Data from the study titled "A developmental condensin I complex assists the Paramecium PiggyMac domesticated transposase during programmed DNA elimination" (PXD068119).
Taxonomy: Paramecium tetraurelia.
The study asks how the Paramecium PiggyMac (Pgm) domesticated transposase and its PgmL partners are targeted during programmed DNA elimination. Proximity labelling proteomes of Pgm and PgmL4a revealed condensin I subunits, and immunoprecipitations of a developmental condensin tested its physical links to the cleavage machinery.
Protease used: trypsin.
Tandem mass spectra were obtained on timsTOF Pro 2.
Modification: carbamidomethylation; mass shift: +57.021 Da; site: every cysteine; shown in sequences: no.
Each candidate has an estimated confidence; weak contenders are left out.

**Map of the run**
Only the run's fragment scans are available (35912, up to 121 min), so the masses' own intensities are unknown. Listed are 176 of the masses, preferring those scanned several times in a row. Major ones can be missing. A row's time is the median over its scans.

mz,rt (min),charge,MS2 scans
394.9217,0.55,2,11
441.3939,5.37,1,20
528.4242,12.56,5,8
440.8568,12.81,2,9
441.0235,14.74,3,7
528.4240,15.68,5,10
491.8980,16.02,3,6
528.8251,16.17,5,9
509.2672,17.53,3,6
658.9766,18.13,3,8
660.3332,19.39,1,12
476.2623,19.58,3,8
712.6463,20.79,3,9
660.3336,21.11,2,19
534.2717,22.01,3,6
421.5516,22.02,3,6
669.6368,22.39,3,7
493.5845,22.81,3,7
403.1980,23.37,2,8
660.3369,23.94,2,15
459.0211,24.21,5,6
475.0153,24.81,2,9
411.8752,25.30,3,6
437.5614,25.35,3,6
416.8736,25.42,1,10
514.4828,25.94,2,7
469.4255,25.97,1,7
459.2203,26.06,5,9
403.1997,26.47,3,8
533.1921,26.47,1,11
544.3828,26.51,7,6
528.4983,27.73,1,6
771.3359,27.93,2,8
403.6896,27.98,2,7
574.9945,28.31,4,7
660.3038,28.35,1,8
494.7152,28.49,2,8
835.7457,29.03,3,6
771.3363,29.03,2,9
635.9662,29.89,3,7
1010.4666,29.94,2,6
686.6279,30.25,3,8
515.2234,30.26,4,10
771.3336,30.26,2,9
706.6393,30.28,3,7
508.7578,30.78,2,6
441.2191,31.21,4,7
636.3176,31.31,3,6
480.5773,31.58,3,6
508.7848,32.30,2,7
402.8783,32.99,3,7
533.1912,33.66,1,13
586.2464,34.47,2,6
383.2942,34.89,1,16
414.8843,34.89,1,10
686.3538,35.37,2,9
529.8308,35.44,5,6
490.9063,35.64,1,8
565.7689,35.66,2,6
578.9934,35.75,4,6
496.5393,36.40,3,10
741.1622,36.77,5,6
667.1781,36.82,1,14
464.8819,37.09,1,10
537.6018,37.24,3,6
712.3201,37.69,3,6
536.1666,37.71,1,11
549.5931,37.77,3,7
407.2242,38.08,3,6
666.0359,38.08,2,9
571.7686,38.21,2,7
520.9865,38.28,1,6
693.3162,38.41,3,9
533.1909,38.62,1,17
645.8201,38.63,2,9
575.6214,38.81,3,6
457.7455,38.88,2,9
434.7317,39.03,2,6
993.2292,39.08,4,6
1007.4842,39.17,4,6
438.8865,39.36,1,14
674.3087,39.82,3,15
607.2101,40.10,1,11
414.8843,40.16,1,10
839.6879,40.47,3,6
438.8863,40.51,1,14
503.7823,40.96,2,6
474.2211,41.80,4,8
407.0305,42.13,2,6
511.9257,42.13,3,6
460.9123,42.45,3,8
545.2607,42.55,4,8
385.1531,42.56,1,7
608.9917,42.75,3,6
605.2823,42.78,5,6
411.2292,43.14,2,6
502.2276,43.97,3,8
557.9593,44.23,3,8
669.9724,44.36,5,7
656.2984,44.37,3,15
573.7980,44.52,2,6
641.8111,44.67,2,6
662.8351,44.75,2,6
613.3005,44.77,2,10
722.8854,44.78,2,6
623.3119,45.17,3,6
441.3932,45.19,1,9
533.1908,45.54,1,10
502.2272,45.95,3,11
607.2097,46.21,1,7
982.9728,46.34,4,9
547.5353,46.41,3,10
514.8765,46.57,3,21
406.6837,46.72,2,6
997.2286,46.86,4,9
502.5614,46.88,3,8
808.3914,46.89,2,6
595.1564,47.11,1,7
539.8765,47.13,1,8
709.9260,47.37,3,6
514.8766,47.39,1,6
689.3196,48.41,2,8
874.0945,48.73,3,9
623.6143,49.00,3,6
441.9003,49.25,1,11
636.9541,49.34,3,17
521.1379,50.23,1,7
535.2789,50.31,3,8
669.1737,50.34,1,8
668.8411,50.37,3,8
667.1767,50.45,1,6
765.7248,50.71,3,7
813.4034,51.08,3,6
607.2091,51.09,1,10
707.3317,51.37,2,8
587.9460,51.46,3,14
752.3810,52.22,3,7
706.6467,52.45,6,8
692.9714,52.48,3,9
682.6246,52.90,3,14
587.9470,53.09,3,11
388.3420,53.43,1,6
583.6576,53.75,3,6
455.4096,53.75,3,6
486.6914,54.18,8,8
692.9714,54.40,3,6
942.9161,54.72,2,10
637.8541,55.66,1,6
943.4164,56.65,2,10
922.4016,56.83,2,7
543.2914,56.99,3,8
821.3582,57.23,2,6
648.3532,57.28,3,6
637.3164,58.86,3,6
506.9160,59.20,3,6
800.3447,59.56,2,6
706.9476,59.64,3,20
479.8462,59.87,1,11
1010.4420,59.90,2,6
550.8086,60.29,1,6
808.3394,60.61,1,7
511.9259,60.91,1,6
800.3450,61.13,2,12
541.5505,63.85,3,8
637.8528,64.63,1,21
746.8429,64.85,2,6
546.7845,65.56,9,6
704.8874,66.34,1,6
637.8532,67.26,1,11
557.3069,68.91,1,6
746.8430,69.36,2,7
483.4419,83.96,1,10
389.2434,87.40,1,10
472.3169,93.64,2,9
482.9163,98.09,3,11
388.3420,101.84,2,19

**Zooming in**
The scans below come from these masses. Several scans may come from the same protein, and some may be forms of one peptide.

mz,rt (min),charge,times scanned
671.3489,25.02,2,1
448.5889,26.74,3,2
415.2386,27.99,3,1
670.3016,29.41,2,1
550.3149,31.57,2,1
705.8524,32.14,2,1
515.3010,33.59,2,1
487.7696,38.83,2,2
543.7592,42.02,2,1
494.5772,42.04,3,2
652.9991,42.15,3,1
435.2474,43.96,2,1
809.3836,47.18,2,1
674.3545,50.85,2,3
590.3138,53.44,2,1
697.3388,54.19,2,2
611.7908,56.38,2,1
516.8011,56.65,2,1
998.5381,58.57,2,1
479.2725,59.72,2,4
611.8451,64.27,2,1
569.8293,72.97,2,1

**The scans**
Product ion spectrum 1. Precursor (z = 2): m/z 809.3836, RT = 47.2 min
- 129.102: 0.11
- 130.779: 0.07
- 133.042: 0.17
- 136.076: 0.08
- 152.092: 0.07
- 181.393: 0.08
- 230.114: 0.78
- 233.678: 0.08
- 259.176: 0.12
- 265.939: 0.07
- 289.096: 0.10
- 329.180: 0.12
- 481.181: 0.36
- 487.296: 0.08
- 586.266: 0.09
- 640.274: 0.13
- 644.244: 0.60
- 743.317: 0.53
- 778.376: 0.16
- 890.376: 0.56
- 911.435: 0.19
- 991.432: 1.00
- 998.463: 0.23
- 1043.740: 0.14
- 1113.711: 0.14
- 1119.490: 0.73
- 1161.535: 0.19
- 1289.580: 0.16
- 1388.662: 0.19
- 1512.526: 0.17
Peak assignments: 640.274 -> y5, 911.435 -> y8 +GTI, 998.463 -> y9 +S, 1161.535 -> y10 +Y, 1289.580 -> y11 +Q, 1388.662 -> y12 +V, 230.114 -> b2 +TQ, 329.180 -> b3 +V, 129.102 -> y1-H2O, 133.042 -> Imm-C(cam), 136.076 -> Imm-Y
Assignment: TQVQYSGTIDCFAK
Estimated confidence: 90%
Could also be: none
Source protein: ADP/ATP translocase (GSPATT00003311001, A0DZ75)

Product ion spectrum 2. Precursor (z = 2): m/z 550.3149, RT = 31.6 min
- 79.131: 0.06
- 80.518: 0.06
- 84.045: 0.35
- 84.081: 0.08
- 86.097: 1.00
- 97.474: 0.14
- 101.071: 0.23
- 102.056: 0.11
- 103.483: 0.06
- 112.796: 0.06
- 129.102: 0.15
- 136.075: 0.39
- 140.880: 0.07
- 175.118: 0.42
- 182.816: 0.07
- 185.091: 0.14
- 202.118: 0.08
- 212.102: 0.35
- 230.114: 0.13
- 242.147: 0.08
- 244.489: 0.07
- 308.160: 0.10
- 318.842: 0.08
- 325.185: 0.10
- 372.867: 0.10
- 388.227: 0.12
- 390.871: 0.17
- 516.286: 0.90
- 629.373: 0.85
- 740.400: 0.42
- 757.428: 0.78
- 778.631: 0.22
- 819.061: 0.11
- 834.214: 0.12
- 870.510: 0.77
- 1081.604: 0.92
Peak assignments: 175.118 -> y1 +R, 388.227 -> y3 +NV, 516.286 -> y4 +Q, 629.373 -> y5 +L, 757.428 -> y6 +Q, 870.510 -> y7 +L, 230.114 -> b2 +QT, 740.400 -> y6-NH3, 212.102 -> b2-H2O, 325.185 -> b3-H2O, 101.071 -> a1, 202.118 -> a2, 242.147 -> LQ internal, 84.045 -> Imm-Q-NH3, 86.097 -> Imm-L/I
Assignment: QTLQLQNVR
Estimated confidence: 99%
Could also be: none
Source protein: B box-type domain-containing protein (GSPATT00009133001, A0CPM4)

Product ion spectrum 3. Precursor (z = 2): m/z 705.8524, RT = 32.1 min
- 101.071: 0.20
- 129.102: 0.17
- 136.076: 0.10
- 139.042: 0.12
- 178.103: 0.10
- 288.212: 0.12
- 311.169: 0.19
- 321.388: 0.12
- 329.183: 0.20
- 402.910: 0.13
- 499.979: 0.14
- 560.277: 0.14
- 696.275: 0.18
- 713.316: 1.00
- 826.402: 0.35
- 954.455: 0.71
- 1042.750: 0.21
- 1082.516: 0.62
Peak assignments: 713.316 -> y6, 826.402 -> y7 +L, 954.455 -> y8 +Q, 1082.516 -> y9 +Q, 329.183 -> b3 +QSI, 311.169 -> b3-H2O, 101.071 -> a1, 136.076 -> Imm-Y
Assignment: QSIQQLSSYNSR
Estimated confidence: 90%
Could also be: none
Source protein: Uncharacterized protein (GSPATT00036290001, A0C8N8)

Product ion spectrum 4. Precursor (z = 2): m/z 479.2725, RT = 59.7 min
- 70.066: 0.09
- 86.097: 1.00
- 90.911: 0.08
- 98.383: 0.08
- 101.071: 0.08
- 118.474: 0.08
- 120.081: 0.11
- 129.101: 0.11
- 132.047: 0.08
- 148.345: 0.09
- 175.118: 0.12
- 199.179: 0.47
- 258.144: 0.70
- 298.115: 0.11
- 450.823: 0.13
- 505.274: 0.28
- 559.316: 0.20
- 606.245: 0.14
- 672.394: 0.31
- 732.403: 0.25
Peak assignments: none made
Assignment: no peptide assigned

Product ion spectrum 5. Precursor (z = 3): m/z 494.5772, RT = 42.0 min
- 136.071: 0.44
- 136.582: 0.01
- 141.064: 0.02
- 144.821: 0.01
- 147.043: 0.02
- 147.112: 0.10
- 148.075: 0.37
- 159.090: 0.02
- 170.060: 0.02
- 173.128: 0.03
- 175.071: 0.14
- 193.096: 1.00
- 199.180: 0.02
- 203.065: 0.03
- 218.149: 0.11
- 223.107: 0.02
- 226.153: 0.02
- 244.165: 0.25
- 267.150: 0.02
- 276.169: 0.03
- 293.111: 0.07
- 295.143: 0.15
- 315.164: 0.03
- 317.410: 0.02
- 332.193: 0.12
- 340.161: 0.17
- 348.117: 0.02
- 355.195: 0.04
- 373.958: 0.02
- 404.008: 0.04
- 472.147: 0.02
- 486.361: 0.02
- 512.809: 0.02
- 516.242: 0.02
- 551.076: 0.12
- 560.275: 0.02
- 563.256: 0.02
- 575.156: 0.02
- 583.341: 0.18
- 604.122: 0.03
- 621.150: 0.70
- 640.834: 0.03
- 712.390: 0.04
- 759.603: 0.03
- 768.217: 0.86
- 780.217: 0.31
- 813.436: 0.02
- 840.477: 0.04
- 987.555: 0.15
Peak assignments: 147.112 -> y1 +K, 244.165 -> y2 +P, 583.341 -> y5 +PLE, 712.390 -> y6 +E, 840.477 -> y7 +K, 203.065 -> b2 +DS, 226.153 -> y2-H2O, 355.195 -> y3-H2O, 348.117 -> b3-H2O, 175.071 -> a2
Assignment: DSYEFKEPLEPK
Estimated confidence: 98%
Could also be: none
Source protein: Uncharacterized protein (GSPATT00036290001, A0C8N8)

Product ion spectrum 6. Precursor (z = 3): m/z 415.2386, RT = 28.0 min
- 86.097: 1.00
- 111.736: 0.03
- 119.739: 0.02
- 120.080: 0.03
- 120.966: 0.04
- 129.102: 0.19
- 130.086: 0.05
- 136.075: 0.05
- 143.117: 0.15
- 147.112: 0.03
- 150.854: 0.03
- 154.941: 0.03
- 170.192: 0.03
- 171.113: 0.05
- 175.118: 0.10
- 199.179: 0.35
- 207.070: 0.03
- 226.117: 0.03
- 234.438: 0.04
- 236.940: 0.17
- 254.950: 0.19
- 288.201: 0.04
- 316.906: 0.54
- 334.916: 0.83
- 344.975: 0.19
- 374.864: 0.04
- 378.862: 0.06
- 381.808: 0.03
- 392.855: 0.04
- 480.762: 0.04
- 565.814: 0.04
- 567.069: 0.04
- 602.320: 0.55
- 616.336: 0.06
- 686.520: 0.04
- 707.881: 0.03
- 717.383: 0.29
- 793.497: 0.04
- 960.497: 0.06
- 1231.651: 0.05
Peak assignments: 175.118 -> y1 +R, 616.336 -> y5, 717.383 -> y6 +T, 960.497 -> y8 +DK, 480.762 -> y8(2+), 565.814 -> y10(2+) +GL, 171.113 -> b2 +LG, 143.117 -> a2, 86.097 -> Imm-L/I
Assignment: LGLDKTEQIAR
Estimated confidence: 98%
Could also be: none
Source protein: Cytochrome c domain-containing protein (GSPATT00006667001, A0C994)

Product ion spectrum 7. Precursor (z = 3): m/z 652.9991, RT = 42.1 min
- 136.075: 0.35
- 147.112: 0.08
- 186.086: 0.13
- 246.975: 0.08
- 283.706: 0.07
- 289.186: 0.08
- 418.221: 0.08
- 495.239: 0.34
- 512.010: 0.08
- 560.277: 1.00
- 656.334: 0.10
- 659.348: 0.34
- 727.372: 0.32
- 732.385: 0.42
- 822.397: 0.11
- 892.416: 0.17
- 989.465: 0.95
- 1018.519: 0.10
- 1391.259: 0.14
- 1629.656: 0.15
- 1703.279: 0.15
Peak assignments: 147.112 -> y1 +K, 289.186 -> y3 +AA, 732.385 -> y8, 892.416 -> y9 +C, 989.465 -> y10 +P, 495.239 -> y10(2+), 656.334 -> b7, 727.372 -> b8 +A, 186.086 -> GQ internal
Assignment: VGVSGQQALQPCGGSLEAAK
Estimated confidence: 90%
Could also be: none
Source protein: Poly [ADP-ribose] polymerase (GSPATT00036444001, A0CA47)

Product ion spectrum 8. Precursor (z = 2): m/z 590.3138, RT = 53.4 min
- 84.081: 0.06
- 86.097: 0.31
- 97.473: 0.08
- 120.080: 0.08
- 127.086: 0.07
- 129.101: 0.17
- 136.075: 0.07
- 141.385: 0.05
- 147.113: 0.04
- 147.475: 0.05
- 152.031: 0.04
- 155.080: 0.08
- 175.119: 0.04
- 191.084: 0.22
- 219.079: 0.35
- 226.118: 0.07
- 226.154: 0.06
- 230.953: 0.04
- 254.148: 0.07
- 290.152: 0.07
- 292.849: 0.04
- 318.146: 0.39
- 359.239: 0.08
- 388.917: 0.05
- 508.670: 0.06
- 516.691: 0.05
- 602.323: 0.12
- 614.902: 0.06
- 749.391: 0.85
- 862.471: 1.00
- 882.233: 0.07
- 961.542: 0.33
Peak assignments: 175.119 -> y1 +R, 359.239 -> y3 +AL, 602.323 -> y5 +QD, 749.391 -> y6 +F, 862.471 -> y7 +I, 961.542 -> y8 +V, 219.079 -> b2 +M(+15.99)A, 318.146 -> b3 +V, 155.080 -> b2-CH4SO, 254.148 -> b3-CH4SO, 191.084 -> a2, 290.152 -> a3, 86.097 -> Imm-L/I, 120.080 -> Imm-F
Assignment: M(+15.99)AVIFQDALR
Estimated confidence: 99%
Could also be: none
Source protein: Trichocyst matrix protein (GSPATT00009281001, A0CQ66)

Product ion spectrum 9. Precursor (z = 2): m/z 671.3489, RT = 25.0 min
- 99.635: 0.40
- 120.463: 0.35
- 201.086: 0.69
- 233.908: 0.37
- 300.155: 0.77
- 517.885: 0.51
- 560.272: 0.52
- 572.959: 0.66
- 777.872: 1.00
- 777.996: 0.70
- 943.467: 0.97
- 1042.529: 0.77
Peak assignments: 943.467 -> y7, 1042.529 -> y8 +V, 201.086 -> b2 +AE, 300.155 -> b3 +V
Assignment: AEVVFQHEVQR
Estimated confidence: 90%
Could also be: none
Source protein: rRNA 2'-O-methyltransferase fibrillarin (GSPATT00032074001, A0BTH5)

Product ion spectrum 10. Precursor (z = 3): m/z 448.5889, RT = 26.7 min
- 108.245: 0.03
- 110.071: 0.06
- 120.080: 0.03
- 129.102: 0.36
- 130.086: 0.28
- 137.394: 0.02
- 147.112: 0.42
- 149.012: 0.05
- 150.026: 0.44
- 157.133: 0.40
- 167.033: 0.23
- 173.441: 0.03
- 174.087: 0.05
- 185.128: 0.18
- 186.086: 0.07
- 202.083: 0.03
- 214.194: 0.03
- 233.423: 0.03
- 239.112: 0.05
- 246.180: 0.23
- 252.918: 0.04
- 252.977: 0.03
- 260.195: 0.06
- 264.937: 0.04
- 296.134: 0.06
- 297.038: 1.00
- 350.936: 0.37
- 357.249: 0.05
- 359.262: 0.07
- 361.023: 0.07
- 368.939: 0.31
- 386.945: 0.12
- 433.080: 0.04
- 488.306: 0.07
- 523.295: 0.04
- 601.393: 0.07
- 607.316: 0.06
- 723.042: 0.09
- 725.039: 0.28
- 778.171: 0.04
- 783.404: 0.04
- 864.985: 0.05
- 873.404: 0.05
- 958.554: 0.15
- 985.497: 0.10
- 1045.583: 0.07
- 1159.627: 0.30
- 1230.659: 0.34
Peak assignments: 147.112 -> y1 +K, 246.180 -> y2 +V, 359.262 -> y3 +I, 488.306 -> y4 +E, 601.393 -> y5 +L, 958.554 -> y8 +NDK, 1045.583 -> y9 +S, 523.295 -> y9(2+), 1159.627 -> y10 +N, 1230.659 -> y11 +A, 185.128 -> b2 +LA, 985.497 -> b9, 129.102 -> y1-H2O, 130.086 -> y1-NH3, 157.133 -> a2
Assignment: LANSNDKLEIVK
Estimated confidence: 99%
Could also be: none
Source protein: Chromo domain-containing protein (GSPATT00005139001, A0BPC3)

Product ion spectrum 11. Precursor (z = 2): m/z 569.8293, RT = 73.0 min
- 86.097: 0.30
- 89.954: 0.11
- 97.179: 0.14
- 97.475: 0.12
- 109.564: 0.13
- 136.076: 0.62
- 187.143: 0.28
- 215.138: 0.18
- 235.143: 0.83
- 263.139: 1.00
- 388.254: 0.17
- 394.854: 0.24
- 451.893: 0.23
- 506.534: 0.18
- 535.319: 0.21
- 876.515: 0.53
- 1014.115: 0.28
Peak assignments: 388.254 -> y4, 535.319 -> y5 +F, 876.515 -> y8 +IID, 263.139 -> b2 +VY, 235.143 -> a2, 86.097 -> Imm-L/I, 136.076 -> Imm-Y
Assignment: VYIIDFGLAK
Estimated confidence: 85%
Could also be: something else (confidence 15%)
Source protein: Casein kinase I (GSPATT00037129001, A0CC28)

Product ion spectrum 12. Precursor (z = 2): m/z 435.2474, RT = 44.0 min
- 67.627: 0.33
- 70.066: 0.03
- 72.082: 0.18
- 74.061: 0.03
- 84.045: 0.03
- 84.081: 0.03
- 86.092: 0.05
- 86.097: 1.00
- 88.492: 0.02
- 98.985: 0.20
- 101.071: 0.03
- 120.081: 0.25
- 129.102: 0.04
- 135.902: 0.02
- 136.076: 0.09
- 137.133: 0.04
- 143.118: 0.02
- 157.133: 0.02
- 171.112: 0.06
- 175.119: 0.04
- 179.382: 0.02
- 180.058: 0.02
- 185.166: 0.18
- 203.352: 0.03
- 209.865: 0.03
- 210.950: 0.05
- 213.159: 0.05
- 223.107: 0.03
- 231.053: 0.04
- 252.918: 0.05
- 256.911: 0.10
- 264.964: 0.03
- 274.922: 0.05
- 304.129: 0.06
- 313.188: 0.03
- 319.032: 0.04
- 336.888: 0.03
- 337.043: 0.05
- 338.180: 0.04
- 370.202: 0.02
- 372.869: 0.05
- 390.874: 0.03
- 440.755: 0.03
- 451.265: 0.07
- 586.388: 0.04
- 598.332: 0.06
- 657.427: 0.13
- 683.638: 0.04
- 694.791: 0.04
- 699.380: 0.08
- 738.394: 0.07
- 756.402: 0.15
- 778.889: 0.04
Peak assignments: 175.119 -> y1 +R, 338.180 -> y2 +Y, 451.265 -> y3 +L, 598.332 -> y4 +F, 699.380 -> y5 +T, 756.402 -> y6 +G, 171.112 -> b2 +IG, 738.394 -> y6-H2O, 143.118 -> a2, 74.061 -> Imm-T, 86.097 -> Imm-L/I, 120.081 -> Imm-F, 136.076 -> Imm-Y
Assignment: IGTFLYR
Estimated confidence: 99%
Could also be: none
Source protein: a variant or close relative of Uncharacterized protein (GSPATT00032500001, A0BVT1)

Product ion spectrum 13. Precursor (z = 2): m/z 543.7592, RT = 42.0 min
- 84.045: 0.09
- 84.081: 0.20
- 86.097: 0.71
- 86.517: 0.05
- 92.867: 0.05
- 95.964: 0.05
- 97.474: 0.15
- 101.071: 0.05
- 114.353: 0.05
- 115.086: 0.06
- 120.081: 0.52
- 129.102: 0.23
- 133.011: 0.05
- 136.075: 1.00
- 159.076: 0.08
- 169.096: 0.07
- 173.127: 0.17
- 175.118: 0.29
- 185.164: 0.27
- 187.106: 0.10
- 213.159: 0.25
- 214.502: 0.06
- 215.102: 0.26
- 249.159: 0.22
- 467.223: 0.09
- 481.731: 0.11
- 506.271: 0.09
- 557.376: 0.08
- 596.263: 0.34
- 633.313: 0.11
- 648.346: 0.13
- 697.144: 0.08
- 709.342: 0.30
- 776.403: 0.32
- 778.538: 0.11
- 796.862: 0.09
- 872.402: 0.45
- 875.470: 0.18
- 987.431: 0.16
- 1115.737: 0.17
Peak assignments: 175.118 -> y1 +R, 467.223 -> y3 +YE, 596.263 -> y4 +E, 709.342 -> y5 +L, 872.402 -> y6 +Y, 987.431 -> y7 +D, 215.102 -> b2 +VD, 187.106 -> a2, 84.045 -> Imm-E-H2O, 86.097 -> Imm-L/I, 136.075 -> Imm-Y
Assignment: VDYLEYER
Estimated confidence: 99%
Could also be: none
Source protein: Chromosome undetermined scaffold_24, whole genome shotgun sequence (EPI14, Q3SDE5)

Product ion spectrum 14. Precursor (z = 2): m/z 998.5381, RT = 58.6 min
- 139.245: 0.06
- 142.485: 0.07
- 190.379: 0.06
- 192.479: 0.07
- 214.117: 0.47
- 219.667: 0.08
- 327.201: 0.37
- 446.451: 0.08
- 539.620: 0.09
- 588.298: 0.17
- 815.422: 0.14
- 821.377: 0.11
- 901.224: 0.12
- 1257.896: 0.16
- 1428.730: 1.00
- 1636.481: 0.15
Peak assignments: 588.298 -> y5, 815.422 -> y7 +NL, 1428.730 -> y13, 214.117 -> b2 +VN, 327.201 -> b3 +I
Assignment: VNIIQPSNTTINLPETNK
Estimated confidence: 90%
Could also be: none
Source protein: Chromo domain-containing protein (GSPATT00005139001, A0BPC3)

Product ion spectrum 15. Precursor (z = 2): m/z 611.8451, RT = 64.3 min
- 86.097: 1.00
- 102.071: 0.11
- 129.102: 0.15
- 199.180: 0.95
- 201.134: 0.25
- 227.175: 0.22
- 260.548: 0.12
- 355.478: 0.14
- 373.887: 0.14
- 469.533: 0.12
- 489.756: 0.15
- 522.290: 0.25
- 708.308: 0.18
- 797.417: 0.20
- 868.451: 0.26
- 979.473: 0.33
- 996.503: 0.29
Peak assignments: 522.290 -> y4, 797.417 -> y6 +FQ, 868.451 -> y7 +A, 996.503 -> y8 +Q, 227.175 -> b2 +LL, 129.102 -> y1-H2O, 489.756 -> y8-H2O(2+), 199.180 -> a2, 86.097 -> Imm-L/I
Assignment: LLQAFQFVEK
Estimated confidence: 90%
Could also be: none
Source protein: thioredoxin-dependent peroxiredoxin (GSPATT00036166001, A0C8B6)

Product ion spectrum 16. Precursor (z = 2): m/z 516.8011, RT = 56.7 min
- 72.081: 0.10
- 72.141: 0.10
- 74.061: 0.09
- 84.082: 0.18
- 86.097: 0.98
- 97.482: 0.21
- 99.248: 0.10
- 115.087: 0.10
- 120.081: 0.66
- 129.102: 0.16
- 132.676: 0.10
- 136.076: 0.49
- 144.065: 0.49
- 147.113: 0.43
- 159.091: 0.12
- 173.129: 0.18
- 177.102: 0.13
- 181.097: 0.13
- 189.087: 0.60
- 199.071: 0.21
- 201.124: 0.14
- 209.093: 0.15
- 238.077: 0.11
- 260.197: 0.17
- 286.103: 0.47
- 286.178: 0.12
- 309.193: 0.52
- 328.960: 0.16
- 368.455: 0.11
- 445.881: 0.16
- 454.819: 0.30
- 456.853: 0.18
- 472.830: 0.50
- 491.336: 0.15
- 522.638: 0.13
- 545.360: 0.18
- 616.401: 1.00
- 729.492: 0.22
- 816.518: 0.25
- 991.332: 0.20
Peak assignments: 147.113 -> y1 +K, 260.197 -> y2 +L, 545.360 -> y5 +TLA, 616.401 -> y6 +A, 729.492 -> y7 +L, 816.518 -> y8 +S, 129.102 -> y1-H2O, 199.071 -> b2-H2O, 286.103 -> b3-H2O, 189.087 -> a2, 173.129 -> SL-CO internal, 201.124 -> SL internal, 286.178 -> LAT internal, 74.061 -> Imm-T, 84.082 -> Imm-K-NH3, 86.097 -> Imm-L/I
Assignment: DTSLATLALK
Estimated confidence: 99%
Could also be: none
Source protein: Exportin-1 C-terminal domain-containing protein (GSPATT00016384001, A0DEU1)

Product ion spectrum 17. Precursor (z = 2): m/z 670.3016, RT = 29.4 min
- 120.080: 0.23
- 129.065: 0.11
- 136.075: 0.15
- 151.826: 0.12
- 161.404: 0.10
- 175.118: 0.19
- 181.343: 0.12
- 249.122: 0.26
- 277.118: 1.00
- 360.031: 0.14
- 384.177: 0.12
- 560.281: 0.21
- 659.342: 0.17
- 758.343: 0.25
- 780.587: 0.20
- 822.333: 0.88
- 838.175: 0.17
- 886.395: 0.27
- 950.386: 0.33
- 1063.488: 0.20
Peak assignments: 175.118 -> y1 +R, 822.333 -> y7, 950.386 -> y8 +Q, 1063.488 -> y9 +I, 277.118 -> b2 +FE, 758.343 -> y7-CH4SO, 886.395 -> y8-CH4SO, 249.122 -> a2, 120.080 -> Imm-F
Assignment: FEIQGQDM(+15.99)AER
Estimated confidence: 90%
Could also be: none
Source protein: Chromo domain-containing protein (GSPATT00005139001, A0BPC3)

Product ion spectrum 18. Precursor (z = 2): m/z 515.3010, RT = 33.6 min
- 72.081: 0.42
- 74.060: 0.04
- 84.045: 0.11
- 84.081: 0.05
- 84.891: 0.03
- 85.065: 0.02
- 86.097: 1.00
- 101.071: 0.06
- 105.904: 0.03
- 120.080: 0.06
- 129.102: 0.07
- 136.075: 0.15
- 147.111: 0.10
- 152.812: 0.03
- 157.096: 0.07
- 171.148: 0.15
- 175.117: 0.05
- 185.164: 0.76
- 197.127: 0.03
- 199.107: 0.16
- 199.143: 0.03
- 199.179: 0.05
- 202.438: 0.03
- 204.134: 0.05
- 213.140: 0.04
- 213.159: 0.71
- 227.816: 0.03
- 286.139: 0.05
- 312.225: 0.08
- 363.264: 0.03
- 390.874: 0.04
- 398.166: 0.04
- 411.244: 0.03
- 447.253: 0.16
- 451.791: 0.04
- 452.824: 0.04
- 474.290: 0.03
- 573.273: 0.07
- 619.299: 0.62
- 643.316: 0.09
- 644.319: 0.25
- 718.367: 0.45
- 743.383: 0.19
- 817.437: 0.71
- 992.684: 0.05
Peak assignments: 147.111 -> y1 +K, 204.134 -> y2 +G, 447.253 -> y5 +GSV, 619.299 -> y7 +GD, 718.367 -> y8 +V, 817.437 -> y9 +V, 213.159 -> b2 +LV, 312.225 -> b3 +V, 129.102 -> y1-H2O, 185.164 -> a2, 157.096 -> VG internal, 171.148 -> VV-CO internal, 199.143 -> VV internal, 72.081 -> Imm-V, 84.081 -> Imm-K-NH3, 86.097 -> Imm-L/I
Assignment: LVVVGDGSVGK
Estimated confidence: 99%
Could also be: none
Source protein: Chromosome undetermined scaffold_39, whole genome shotgun sequence (rac_C03, Q3SDN4)

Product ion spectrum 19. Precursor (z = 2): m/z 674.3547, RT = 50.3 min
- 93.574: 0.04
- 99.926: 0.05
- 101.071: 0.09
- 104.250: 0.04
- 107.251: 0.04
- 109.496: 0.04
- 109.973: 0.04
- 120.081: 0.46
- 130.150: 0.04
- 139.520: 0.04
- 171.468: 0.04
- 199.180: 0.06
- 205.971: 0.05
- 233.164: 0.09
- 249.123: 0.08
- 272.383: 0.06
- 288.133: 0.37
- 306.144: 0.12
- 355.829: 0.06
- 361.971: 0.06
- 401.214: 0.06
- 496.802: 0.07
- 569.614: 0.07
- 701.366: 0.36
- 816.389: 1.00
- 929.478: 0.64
Peak assignments: 701.366 -> y6, 816.389 -> y7 +D, 929.478 -> y8 +I, 306.144 -> b3 +GTF, 288.133 -> b3-H2O, 401.214 -> b4-H2O, 249.123 -> TF internal, 101.071 -> Imm-Q, 120.081 -> Imm-F
Assignment: GTFLIDGNQNLR
Estimated confidence: 90%
Could also be: none
Source protein: thioredoxin-dependent peroxiredoxin (GSPATT00036166001, A0C8B6)

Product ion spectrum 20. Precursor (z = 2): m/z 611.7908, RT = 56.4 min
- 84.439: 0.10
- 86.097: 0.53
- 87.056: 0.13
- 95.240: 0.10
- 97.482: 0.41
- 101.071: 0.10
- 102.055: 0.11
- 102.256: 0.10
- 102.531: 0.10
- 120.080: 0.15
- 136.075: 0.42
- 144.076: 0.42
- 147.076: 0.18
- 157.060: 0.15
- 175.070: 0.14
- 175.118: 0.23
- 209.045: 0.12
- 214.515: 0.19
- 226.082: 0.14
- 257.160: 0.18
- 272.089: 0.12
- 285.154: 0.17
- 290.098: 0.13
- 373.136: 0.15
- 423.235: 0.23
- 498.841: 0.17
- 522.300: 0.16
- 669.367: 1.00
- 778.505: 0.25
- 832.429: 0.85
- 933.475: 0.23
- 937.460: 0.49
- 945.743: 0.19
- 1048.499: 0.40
Peak assignments: 175.118 -> y1 +R, 423.235 -> y3 +FT, 522.300 -> y4 +V, 669.367 -> y5 +F, 832.429 -> y6 +Y, 933.475 -> y7 +T, 1048.499 -> y8 +D, 175.070 -> b2 +SS, 290.098 -> b3 +D, 157.060 -> b2-H2O, 272.089 -> b3-H2O, 373.136 -> b4-H2O, 147.076 -> a2, 120.080 -> Imm-F, 136.075 -> Imm-Y
Assignment: SSDTYFVFTR
Estimated confidence: 99%
Could also be: none
Source protein: Poly [ADP-ribose] polymerase (GSPATT00036444001, A0CA47)

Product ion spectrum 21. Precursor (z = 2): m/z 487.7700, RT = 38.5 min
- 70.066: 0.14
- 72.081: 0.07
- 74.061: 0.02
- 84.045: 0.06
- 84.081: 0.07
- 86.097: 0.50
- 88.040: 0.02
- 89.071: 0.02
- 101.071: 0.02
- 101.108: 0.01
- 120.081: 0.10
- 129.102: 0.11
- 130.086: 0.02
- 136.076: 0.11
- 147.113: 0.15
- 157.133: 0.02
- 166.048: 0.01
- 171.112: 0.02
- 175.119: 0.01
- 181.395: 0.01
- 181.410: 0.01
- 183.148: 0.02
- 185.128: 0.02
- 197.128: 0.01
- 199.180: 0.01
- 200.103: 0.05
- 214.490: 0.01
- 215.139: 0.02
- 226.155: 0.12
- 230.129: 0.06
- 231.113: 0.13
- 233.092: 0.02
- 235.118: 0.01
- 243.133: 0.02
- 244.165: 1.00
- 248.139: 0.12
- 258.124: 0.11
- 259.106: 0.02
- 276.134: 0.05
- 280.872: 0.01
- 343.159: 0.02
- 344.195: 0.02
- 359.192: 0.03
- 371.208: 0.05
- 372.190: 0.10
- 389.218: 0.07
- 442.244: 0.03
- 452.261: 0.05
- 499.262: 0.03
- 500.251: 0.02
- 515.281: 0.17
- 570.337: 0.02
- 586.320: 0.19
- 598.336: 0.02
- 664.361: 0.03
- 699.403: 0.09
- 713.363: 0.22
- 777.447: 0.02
Peak assignments: 147.113 -> y1 +K, 244.165 -> y2 +P, 359.192 -> y3 +D, 515.281 -> y5 +GV, 586.320 -> y6 +A, 699.403 -> y7 +L, 276.134 -> b2 +QF, 389.218 -> b3 +L, 129.102 -> y1-H2O, 130.086 -> y1-NH3, 226.155 -> y2-H2O, 258.124 -> b2-H2O, 259.106 -> b2-NH3, 371.208 -> b3-H2O, 372.190 -> b3-NH3, 442.244 -> b4-H2O, 499.262 -> b5-H2O, 500.251 -> b5-NH3, 598.336 -> b6-H2O, 713.363 -> b7-H2O, 101.071 -> a1, 248.139 -> a2, 157.133 -> LA-CO internal, 185.128 -> LA internal, 343.159 -> AGVD internal, 70.066 -> Imm-P, 72.081 -> Imm-V, 84.045 -> Imm-Q-NH3, 84.081 -> Imm-K-NH3, 86.097 -> Imm-L/I, 88.040 -> Imm-D, 101.108 -> Imm-K, 120.081 -> Imm-F
Assignment: QFLAGVDPK
Estimated confidence: 99%
Could also be: none
Source protein: ADP/ATP translocase (GSPATT00003311001, A0DZ75)

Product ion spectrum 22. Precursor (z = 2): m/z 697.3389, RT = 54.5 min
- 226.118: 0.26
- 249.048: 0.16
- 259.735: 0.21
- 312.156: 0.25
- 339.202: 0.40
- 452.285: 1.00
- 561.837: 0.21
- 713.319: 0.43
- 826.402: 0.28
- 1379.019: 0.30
Compared with scan 3, the neutral mass is about 17.03 Da lighter. Shared peaks include scan 3's y6 and y7. Shifted by that mass: scan 3's b3 to 312.156.
Peak assignments: 713.319 -> y6, 826.402 -> y7 +L, 312.156 -> b3 +(-17.03)-QSI
Assignment: (-17.03)-QSIQQLSSYNSR
Estimated confidence: 90%
Could also be: none
Source protein: Uncharacterized protein (GSPATT00036290001, A0C8N8)

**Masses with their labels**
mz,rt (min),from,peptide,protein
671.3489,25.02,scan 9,AEVVFQHEVQR,rRNA 2'-O-methyltransferase fibrillarin (A0BTH5)
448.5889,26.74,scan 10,LANSNDKLEIVK,Chromo domain-containing protein (A0BPC3)
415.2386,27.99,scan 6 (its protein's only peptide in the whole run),LGLDKTEQIAR,Cytochrome c domain-containing protein (A0C994) (rests on one peptide)
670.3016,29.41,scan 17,FEIQGQDM(+15.99)AER,Chromo domain-containing protein (A0BPC3)
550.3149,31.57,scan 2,QTLQLQNVR,B box-type domain-containing protein (A0CPM4)
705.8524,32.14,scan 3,QSIQQLSSYNSR,Uncharacterized protein (A0C8N8)
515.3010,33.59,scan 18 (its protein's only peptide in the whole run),LVVVGDGSVGK,"Chromosome undetermined scaffold_39, whole genome shotgun sequence (Q3SDN4) (rests on one peptide)"
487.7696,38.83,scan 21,QFLAGVDPK,ADP/ATP translocase (A0DZ75)
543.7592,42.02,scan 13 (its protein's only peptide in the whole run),VDYLEYER,EPI14 (rests on one peptide)
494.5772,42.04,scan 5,DSYEFKEPLEPK,Uncharacterized protein (A0C8N8)
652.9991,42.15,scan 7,VGVSGQQALQPCGGSLEAAK,Poly [ADP-ribose] polymerase (A0CA47)
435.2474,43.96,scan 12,IGTFLYR,a variant or close relative of Uncharacterized protein (A0BVT1)
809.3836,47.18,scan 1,TQVQYSGTIDCFAK,ADP/ATP translocase (A0DZ75)
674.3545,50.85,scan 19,GTFLIDGNQNLR,thioredoxin-dependent peroxiredoxin (A0C8B6)
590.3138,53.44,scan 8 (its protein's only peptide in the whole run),M(+15.99)AVIFQDALR,Trichocyst matrix protein (A0CQ66) (rests on one peptide)
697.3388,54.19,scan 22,(-17.03)-QSIQQLSSYNSR,Uncharacterized protein (A0C8N8)
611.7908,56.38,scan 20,SSDTYFVFTR,Poly [ADP-ribose] polymerase (A0CA47)
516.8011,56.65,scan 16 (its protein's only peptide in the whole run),DTSLATLALK,Exportin-1 C-terminal domain-containing protein (A0DEU1) (rests on one peptide)
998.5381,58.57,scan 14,VNIIQPSNTTINLPETNK,Chromo domain-containing protein (A0BPC3)
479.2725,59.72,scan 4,not assigned,-
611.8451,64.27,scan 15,LLQAFQFVEK,thioredoxin-dependent peroxiredoxin (A0C8B6)
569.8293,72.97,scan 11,VYIIDFGLAK,Casein kinase I (A0CC28)

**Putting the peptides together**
- Scans 1 and 21: 2 peptides of ADP/ATP translocase (GSPATT00003311001, A0DZ75). These scans cover residues 101-109 and 253-266 of its 310 residues.
- Scans 3, 5 and 22: 2 peptides of Uncharacterized protein (GSPATT00036290001, A0C8N8). These scans cover residues 44-55 and 169-180 of its 490 residues.
- Scans 7 and 20: 2 peptides of Poly [ADP-ribose] polymerase (GSPATT00036444001, A0CA47). These scans cover residues 167-176 and 180-199 of its 598 residues.
- Scans 10, 14 and 17: 3 peptides of Chromo domain-containing protein (GSPATT00005139001, A0BPC3). These scans cover residues 123-140, 146-157 and 217-227 of its 249 residues.
- Scans 15 and 19: 2 peptides of thioredoxin-dependent peroxiredoxin (GSPATT00036166001, A0C8B6). These scans cover residues 128-139 and 158-167 of its 201 residues.